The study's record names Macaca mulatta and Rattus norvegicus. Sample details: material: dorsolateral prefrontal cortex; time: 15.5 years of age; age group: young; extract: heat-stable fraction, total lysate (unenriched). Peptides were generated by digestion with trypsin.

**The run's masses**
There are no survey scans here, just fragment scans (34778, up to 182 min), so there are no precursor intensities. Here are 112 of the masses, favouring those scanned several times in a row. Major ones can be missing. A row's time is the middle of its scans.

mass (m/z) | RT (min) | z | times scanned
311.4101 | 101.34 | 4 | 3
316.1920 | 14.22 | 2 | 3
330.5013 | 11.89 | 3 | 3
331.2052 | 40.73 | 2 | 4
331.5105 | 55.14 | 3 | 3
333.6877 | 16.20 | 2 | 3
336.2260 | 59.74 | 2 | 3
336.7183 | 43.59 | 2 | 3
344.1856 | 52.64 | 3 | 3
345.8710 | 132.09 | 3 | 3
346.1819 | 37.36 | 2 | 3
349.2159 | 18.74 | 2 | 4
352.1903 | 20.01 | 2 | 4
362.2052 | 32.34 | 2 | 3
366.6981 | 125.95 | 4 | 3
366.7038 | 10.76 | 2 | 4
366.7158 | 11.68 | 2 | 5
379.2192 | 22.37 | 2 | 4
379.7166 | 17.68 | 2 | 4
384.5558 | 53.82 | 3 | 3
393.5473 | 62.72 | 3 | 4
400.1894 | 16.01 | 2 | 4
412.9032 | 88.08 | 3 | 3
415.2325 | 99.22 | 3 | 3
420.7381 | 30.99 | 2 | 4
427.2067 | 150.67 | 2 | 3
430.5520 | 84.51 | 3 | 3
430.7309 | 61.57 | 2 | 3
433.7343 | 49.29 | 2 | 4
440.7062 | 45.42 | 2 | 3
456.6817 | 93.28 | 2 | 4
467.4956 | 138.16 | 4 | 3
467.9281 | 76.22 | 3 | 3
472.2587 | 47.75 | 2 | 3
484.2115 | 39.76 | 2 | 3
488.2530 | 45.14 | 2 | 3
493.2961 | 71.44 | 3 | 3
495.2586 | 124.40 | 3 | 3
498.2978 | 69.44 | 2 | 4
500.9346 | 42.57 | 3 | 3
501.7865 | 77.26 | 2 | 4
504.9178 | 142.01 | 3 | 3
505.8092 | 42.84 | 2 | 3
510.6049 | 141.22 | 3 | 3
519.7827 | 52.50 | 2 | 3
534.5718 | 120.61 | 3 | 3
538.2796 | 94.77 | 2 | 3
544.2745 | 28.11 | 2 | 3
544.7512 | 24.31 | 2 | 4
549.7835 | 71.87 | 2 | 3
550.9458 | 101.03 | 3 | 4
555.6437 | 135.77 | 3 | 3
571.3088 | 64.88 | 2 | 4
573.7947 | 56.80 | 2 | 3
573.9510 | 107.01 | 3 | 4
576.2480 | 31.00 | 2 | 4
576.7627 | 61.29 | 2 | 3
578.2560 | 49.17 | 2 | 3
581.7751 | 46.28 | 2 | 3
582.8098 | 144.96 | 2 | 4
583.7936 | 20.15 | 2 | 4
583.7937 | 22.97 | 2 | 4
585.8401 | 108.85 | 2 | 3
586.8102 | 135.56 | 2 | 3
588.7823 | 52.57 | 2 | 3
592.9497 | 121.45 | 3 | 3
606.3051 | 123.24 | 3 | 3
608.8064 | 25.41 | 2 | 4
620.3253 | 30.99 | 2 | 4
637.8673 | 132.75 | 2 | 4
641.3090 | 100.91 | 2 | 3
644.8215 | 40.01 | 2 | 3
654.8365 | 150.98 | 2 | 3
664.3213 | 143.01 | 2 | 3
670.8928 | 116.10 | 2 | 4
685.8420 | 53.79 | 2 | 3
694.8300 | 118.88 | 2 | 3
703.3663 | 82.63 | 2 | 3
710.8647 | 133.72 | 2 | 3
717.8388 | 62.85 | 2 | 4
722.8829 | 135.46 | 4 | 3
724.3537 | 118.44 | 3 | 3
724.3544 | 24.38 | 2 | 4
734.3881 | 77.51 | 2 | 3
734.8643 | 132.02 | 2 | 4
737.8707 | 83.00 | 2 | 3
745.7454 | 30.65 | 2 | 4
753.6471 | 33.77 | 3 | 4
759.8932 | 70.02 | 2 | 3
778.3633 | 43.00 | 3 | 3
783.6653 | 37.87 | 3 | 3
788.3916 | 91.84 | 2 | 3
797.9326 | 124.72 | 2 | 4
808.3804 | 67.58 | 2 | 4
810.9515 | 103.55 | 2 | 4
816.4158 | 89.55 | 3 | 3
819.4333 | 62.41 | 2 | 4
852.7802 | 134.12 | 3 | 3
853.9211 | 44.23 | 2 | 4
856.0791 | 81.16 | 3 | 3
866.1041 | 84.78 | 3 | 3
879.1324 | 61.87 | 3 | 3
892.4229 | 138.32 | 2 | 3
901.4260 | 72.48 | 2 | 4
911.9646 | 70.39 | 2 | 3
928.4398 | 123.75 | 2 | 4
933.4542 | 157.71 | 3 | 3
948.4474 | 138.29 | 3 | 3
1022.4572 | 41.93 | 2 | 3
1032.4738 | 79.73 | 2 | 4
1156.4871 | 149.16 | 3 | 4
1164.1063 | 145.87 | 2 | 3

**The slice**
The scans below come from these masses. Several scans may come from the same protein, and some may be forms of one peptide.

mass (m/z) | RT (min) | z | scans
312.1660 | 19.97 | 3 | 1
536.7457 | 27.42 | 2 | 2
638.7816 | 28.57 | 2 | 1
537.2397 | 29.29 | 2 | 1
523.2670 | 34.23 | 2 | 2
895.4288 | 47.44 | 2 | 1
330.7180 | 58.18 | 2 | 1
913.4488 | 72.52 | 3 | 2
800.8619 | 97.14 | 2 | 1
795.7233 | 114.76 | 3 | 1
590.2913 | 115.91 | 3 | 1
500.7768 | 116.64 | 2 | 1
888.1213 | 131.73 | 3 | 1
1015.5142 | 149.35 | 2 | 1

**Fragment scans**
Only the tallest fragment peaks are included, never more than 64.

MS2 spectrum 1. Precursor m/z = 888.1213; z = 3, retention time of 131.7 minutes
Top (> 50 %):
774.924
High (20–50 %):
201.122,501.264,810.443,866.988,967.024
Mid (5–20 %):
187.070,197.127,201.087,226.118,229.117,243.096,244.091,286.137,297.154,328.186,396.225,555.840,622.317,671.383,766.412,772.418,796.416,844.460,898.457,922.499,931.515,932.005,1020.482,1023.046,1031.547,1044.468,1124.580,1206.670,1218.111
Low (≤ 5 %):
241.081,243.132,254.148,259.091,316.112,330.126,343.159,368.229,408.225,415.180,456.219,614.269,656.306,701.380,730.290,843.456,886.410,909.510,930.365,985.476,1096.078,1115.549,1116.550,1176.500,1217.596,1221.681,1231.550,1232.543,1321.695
Putative peptide: DLGEGEEAELAPPEDLLGRPQALSR
How sure: probable, 90%
Other contenders: none close
Protein: Reticulophagy regulator family member 2 (RETREG2, A0A5F7YR70)
Ion assignments: 187.070 = int(GE), 201.087 = int(EA), 201.122 = a2, 226.118 = int(PQ), 229.117 = b2, 241.081 = int(EE-H2O), 243.132 = int(EL), 244.091 = int(GEG), 259.091 = int(EE), 286.137 = b3, 297.154 = int(PQA), 316.112 = int(EGE), 330.126 = int(EEA), 415.180 = b4, 555.840 = y10 2+, 671.383 = y6, 730.290 = b7, 766.412 = y14-NH3 2+, 774.924 = y14 2+, 810.443 = y15 2+, 866.988 = y16 2+, 922.499 = y17-H2O 2+, 930.365 = b9, 931.515 = y17 2+, 967.024 = y18 2+, 1023.046 = y19-NH3 2+, 1031.547 = y19 2+, 1096.078 = y20 2+, 1124.580 = y21 2+, 1217.596 = y23 2+

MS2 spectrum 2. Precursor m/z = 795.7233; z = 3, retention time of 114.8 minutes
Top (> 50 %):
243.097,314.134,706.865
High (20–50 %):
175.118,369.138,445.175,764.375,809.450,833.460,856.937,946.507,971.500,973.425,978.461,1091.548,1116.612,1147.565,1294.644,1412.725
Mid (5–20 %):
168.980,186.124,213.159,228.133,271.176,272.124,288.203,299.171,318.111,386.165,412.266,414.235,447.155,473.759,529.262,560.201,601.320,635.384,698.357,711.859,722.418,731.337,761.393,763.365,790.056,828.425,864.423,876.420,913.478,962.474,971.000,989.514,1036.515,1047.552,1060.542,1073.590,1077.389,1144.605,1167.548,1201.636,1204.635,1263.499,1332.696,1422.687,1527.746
Putative peptide: [Acetyl]-AEAMDLGKDPNGPTHSSTLFVR
How sure: confident, 99%
Other contenders: none close
Protein: Telomeric repeat-binding factor 2-interacting protein 1 (TERF2IP, H9FW07)
Ion assignments: 175.118 = y1, 186.124 = int(GK), 243.097 = b2, 314.134 = b3, 318.111 = int(AMD), 414.235 = int(DLGK), 445.175 = b4, 447.155 = int(EAMD), 473.759 = y8 2+, 560.201 = b5, 601.320 = y11 2+, 635.384 = y5, 698.357 = y13-NH3 2+, 706.865 = y13 2+, 722.418 = y6, 764.375 = y14 2+, 809.450 = y7, 828.425 = y15 2+, 856.937 = y16 2+, 913.478 = y17 2+, 946.507 = y8, 962.474 = y18-NH3 2+, 971.000 = y18 2+, 971.500 = y18 2+ M+1, 973.425 = b9, 1036.515 = y19 2+, 1047.552 = y9, 1144.605 = y10, 1201.636 = y11, 1412.725 = y13, 1527.746 = y14

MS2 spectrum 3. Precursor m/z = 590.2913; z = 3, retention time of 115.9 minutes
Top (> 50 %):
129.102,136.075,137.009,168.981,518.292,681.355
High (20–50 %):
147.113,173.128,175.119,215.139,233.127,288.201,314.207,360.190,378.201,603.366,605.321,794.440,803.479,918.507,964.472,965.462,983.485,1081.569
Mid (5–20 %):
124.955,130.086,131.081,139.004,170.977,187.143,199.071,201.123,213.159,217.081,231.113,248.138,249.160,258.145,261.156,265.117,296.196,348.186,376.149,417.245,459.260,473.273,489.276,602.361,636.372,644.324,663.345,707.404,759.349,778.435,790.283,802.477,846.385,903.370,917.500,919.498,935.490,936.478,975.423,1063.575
Putative peptide: GKEESLDSELYTELR
How sure: confident, 99%
Other contenders: none close
Protein: C-X-C motif chemokine (EGK_15792, A0A8J8XGV7)
Ion assignments: 136.075 = immonium Y, 175.119 = y1, 288.201 = y2, 360.190 = int(LYT-H2O), 378.201 = int(LYT), 417.245 = y3, 518.292 = y4, 644.324 = b6, 681.355 = y5, 759.349 = b7, 794.440 = y6, 846.385 = b8, 975.423 = b9

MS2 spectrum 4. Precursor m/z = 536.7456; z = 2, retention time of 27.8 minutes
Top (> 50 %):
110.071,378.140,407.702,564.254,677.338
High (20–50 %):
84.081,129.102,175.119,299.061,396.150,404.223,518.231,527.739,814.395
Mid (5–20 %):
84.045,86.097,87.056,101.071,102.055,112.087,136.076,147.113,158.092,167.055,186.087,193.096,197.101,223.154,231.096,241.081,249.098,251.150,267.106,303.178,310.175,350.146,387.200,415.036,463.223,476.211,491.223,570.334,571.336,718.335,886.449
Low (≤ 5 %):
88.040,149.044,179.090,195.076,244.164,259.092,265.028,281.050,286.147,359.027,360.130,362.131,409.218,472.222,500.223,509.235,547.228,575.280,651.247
Putative peptide: EEHLC[Carbamidomethyl]TQR
How sure: confident, 99%
Other contenders: none close
Protein: Tropomyosin alpha-3 chain isoform 4 (TPM3, H9EN02)
Ion assignments: 84.045 = immonium E-H2O, 86.097 = immonium L/I, 101.071 = immonium Q, 102.055 = a1, 110.071 = immonium H, 112.087 = immonium R-NH3, 158.092 = y1-NH3, 175.119 = y1, 223.154 = int(HL-CO), 231.096 = a2, 241.081 = b2-H2O, 249.098 = int(EH-H2O), 251.150 = int(HL), 259.092 = b2, 267.106 = int(EH), 286.147 = y2-NH3, 303.178 = y2, 378.140 = b3-H2O, 387.200 = y3-NH3, 396.150 = b3, 404.223 = y3, 407.702 = y6 2+, 463.223 = y7-H2O 2+, 472.222 = y7 2+, 491.223 = b4-H2O, 509.235 = b4, 527.739 = precursor-H2O 2+, 547.228 = y4-NH3, 564.254 = y4, 651.247 = b5-H2O, 677.338 = y5, 814.395 = y6

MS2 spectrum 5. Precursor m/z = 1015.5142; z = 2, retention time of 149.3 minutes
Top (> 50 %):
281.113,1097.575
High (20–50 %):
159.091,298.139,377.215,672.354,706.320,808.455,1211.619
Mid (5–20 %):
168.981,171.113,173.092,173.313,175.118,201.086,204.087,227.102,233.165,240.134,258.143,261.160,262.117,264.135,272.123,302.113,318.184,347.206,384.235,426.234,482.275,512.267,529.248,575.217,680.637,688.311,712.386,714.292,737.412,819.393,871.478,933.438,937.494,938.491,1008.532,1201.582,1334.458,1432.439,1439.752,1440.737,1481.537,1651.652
Putative peptide: none found

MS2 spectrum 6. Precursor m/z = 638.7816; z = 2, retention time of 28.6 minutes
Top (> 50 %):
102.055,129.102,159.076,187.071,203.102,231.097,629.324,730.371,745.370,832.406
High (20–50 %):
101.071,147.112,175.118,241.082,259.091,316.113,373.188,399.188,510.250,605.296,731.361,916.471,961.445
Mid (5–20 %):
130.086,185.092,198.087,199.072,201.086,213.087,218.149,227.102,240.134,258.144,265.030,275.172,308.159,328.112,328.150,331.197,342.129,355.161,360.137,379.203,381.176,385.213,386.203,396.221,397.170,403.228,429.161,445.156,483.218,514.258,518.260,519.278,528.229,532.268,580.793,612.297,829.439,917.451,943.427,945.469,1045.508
Putative peptide: DAEESPETAEAK
How sure: confident, 99%
Other contenders: none close
Protein: Protein phosphatase 6 regulatory subunit 3 (PPP6R3, F7GJX9)
Ion assignments: 102.055 = immonium E, 129.102 = y1-H2O, 130.086 = y1-NH3, 147.112 = y1, 159.076 = a2, 187.071 = b2, 218.149 = y2, 316.113 = b3, 328.150 = int(PET), 373.188 = y7 2+, 399.188 = int(PETA), 445.156 = b4, 519.278 = y5, 528.229 = int(PETAE), 745.370 = y7, 832.406 = y8, 943.427 = y9-H2O, 961.445 = y9

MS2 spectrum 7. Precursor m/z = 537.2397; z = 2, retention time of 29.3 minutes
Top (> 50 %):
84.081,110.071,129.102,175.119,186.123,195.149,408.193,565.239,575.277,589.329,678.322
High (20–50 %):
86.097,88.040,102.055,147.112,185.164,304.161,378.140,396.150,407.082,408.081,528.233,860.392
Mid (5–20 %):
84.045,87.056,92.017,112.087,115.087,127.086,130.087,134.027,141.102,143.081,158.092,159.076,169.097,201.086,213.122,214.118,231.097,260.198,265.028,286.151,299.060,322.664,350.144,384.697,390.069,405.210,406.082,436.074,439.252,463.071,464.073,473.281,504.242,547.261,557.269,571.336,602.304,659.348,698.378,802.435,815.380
Relative to scan 4, the neutral mass is about 0.99 Da heavier. The peaks in common include scan 4's b3 and y1. Shifted by that mass: scan 4's y2 to 304.161, y3 to 405.210, y4 to 565.239, y5 to 678.322, y6 to 815.380.
Putative peptide: EEHLC[Carbamidomethyl]TQ[Deamidated]R
How sure: confident, 98%
Other contenders: none close
Protein: Tropomyosin alpha-3 chain isoform 4 (TPM3, H9EN02)
Ion assignments: 84.045 = immonium E-H2O, 86.097 = immonium L/I, 102.055 = a1, 110.071 = immonium H, 112.087 = immonium R-NH3, 158.092 = y1-NH3, 175.119 = y1, 231.097 = a2, 286.151 = y2-H2O, 304.161 = y2, 378.140 = b3-H2O, 396.150 = b3, 405.210 = y3, 408.193 = y6 2+, 528.233 = precursor-H2O 2+, 565.239 = y4, 678.322 = y5, 815.380 = y6

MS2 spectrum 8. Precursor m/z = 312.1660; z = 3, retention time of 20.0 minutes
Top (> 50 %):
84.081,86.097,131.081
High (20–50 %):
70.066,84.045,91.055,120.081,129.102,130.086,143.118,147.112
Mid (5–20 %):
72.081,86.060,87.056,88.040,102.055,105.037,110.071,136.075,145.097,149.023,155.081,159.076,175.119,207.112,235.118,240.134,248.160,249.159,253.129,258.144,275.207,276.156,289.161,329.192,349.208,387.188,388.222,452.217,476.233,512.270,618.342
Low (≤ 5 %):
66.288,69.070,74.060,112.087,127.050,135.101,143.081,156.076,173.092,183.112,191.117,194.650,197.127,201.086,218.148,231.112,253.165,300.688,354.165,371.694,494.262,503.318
Putative peptide: SASADDIKK
How sure: confident, 99%
Other contenders: none close
Protein: DnaJ heat shock protein family (Hsp40) member B2 (DNAJB2, A0A5F7ZVN9)
Ion assignments: 74.060 = y1 2+, 84.081 = immonium K-NH3, 86.097 = immonium L/I, 88.040 = immonium D, 129.102 = y1-H2O, 130.086 = y1-NH3, 131.081 = a2, 147.112 = y1, 159.076 = b2, 194.650 = y3 2+, 275.207 = y2, 503.318 = y4, 618.342 = y5

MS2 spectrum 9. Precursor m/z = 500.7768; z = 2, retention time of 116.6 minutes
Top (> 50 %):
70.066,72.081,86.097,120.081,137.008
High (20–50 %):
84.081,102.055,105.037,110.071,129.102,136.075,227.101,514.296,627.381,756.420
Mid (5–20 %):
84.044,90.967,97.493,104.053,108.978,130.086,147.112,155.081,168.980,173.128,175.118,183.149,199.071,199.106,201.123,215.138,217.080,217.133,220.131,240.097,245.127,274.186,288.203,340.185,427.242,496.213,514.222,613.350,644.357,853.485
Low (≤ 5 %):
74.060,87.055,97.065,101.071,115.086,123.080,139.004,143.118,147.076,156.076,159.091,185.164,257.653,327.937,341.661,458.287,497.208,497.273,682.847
Putative peptide: FPELPEIR
How sure: confident, 99%
Other contenders: none close
Protein: Sorbin and SH3 domain containing 1 (EGK_19921, G7N2L9)
Ion assignments: 70.066 = immonium P, 84.044 = immonium E-H2O, 86.097 = immonium L/I, 102.055 = immonium E, 120.081 = immonium F, 175.118 = y1, 217.133 = a2, 245.127 = b2, 257.653 = y4 2+, 288.203 = y2, 340.185 = int(PEL), 427.242 = y7 2+, 497.273 = y4-NH3, 514.296 = y4, 627.381 = y5, 756.420 = y6, 853.485 = y7

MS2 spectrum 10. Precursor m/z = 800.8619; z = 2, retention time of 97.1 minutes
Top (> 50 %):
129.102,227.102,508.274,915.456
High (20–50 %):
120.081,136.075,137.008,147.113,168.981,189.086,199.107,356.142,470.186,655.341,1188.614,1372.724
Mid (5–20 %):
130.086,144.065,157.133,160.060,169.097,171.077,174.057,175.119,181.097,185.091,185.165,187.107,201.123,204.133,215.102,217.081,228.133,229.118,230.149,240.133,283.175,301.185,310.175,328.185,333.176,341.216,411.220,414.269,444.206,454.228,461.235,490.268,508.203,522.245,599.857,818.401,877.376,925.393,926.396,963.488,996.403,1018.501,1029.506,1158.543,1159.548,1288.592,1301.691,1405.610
Putative peptide: DTPEENPYFPTYK
How sure: confident, 99%
Other contenders: none close
Protein: Sorbin and SH3 domain containing 1 (EGK_19921, G7N2L9)
Ion assignments: 120.081 = immonium F, 129.102 = y1-H2O, 130.086 = y1-NH3, 136.075 = immonium Y, 147.113 = y1, 189.086 = a2, 217.081 = b2, 310.175 = y2, 356.142 = int(PEE), 411.220 = y3, 470.186 = int(PEEN), 490.268 = y4-H2O, 508.274 = y4, 655.341 = y5, 818.401 = y6, 915.456 = y7, 1029.506 = y8, 1158.543 = y9, 1159.548 = y9 M+1
Further peaks fit a co-eluting peptide: TKALGLEESLVQEGK (2+, m/z 801.44): 204.133 = y2, 230.149 = b2, 301.185 = b3, 333.176 = y3, 414.269 = b4, 461.235 = y4, 1018.501 = y9, 1301.691 = y12, 1372.724 = y13

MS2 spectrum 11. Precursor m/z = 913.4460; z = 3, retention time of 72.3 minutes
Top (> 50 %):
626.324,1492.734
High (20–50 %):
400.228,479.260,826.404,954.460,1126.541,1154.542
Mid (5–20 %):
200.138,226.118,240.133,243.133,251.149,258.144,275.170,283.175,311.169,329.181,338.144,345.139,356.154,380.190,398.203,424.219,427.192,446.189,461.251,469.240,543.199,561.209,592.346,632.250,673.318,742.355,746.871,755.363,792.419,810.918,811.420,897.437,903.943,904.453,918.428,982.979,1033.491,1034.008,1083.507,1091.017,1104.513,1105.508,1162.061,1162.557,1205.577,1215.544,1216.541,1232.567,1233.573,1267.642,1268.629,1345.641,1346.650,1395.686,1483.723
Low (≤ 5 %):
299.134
Putative peptide: LGSASAADTGSEAKPGALAEGAAEPEPQR
How sure: confident, 99%
Other contenders: none close
Protein: Telomeric repeat-binding factor 2-interacting protein 1 (TERF2IP, H9FW07)
Ion assignments: 200.138 = int(AK), 226.118 = int(PQ), 240.133 = b3-H2O, 258.144 = b3, 283.175 = int(KPG), 311.169 = b4-H2O, 329.181 = b4, 345.139 = int(SAAD), 398.203 = b5-H2O, 400.228 = y3, 469.240 = b6-H2O, 626.324 = y5, 673.318 = b8, 746.871 = y15 2+, 755.363 = y6, 810.918 = y16 2+, 811.420 = y16 2+ M+1, 826.404 = y7, 897.437 = y8, 954.460 = y9, 982.979 = y20 2+, 1083.507 = y10, 1091.017 = y22 2+, 1126.541 = y23 2+, 1154.542 = y11, 1162.061 = y24 2+, 1162.557 = y24 2+ M+1, 1205.577 = y25 2+, 1232.567 = y26-NH3 2+, 1395.686 = y14, 1492.734 = y15

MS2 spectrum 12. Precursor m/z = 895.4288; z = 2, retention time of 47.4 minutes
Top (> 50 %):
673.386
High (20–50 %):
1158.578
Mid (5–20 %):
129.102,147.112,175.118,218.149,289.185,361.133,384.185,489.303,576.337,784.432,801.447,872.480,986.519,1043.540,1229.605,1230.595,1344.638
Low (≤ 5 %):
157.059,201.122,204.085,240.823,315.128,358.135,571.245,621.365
Putative peptide: LSSSADAN[Deamidated]GNAQPSSLAAK
How sure: confident, 98%
Other contenders: none close
Protein: Sorbin and SH3 domain containing 1 (EGK_19921, G7N2L9)
Ion assignments: 129.102 = y1-H2O, 147.112 = y1, 201.122 = b2, 218.149 = y2, 289.185 = y3, 358.135 = int(AN[Deamidated]GN), 361.133 = int(SSAD), 384.185 = int(AQPS), 489.303 = y5, 576.337 = y6, 673.386 = y7, 801.447 = y8, 872.480 = y9, 986.519 = y10, 1043.540 = y11, 1158.578 = y12, 1229.605 = y13, 1344.638 = y14

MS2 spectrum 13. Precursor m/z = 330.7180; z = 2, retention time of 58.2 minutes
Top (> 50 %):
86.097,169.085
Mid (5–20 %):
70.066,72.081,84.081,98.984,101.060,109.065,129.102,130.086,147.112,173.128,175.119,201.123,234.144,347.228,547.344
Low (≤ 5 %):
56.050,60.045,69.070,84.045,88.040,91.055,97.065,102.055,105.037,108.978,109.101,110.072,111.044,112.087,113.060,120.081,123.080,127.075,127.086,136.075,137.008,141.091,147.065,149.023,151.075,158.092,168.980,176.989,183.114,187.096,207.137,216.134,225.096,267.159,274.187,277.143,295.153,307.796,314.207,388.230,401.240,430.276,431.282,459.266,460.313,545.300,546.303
Putative peptide: unidentified

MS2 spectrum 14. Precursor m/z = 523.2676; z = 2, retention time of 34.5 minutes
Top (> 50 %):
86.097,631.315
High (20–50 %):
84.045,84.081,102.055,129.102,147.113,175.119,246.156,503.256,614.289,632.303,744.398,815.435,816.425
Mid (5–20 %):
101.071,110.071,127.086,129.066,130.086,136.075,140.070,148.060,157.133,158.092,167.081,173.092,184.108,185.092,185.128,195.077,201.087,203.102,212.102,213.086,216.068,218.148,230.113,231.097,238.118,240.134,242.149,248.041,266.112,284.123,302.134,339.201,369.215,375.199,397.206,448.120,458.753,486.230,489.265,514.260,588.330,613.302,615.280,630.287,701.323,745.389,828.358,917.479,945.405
Putative peptide: KAVDEGAEAR
How sure: confident, 99%
Other contenders: none close
Protein: Fidgetin-like protein 2 (Fignl2, A0A8I6AGW3, Rattus norvegicus)
Ion assignments: 84.045 = immonium E-H2O, 84.081 = immonium K-NH3, 102.055 = immonium E, 158.092 = y1-NH3, 175.119 = y1, 246.156 = y2, 375.199 = y3, 397.206 = b4-NH3, 486.230 = y5-NH3, 503.256 = y5, 514.260 = precursor-H2O 2+, 614.289 = y6-H2O, 632.303 = y6

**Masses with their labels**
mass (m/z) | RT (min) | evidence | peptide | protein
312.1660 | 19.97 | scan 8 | SASADDIKK | DNAJB2
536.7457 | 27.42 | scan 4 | EEHLC[Carbamidomethyl]TQR | TPM3
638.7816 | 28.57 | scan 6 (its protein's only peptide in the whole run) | DAEESPETAEAK | PPP6R3 (rests on one peptide)
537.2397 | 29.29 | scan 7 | EEHLC[Carbamidomethyl]TQ[Deamidated]R | TPM3
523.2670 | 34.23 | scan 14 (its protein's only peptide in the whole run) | KAVDEGAEAR | Fignl2 (rests on one peptide)
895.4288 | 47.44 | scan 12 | LSSSADAN[Deamidated]GNAQPSSLAAK | Sorbin and SH3 domain containing 1 (G7N2L9)
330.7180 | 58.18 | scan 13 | unlabelled | -
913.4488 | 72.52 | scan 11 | LGSASAADTGSEAKPGALAEGAAEPEPQR | TERF2IP
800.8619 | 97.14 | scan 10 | DTPEENPYFPTYK | Sorbin and SH3 domain containing 1 (G7N2L9)
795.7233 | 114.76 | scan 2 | [Acetyl]-AEAMDLGKDPNGPTHSSTLFVR | TERF2IP
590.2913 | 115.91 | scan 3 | GKEESLDSELYTELR | C-X-C motif chemokine (A0A8J8XGV7)
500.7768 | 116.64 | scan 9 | FPELPEIR | Sorbin and SH3 domain containing 1 (G7N2L9)
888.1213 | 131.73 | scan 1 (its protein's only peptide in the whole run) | DLGEGEEAELAPPEDLLGRPQALSR | RETREG2 (rests on one peptide)
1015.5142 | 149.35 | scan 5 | unlabelled | -

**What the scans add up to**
- Scans 2 and 11: 2 peptides of Telomeric repeat-binding factor 2-interacting protein 1 (TERF2IP, H9FW07). These scans cover residues 2-23 and 101-129 of its 400 residues.
- Scans 9, 10 and 12: 3 peptides of Sorbin and SH3 domain containing 1 (EGK_19921, G7N2L9). These scans cover residues 114-132 and 408-428 of its 1292 residues.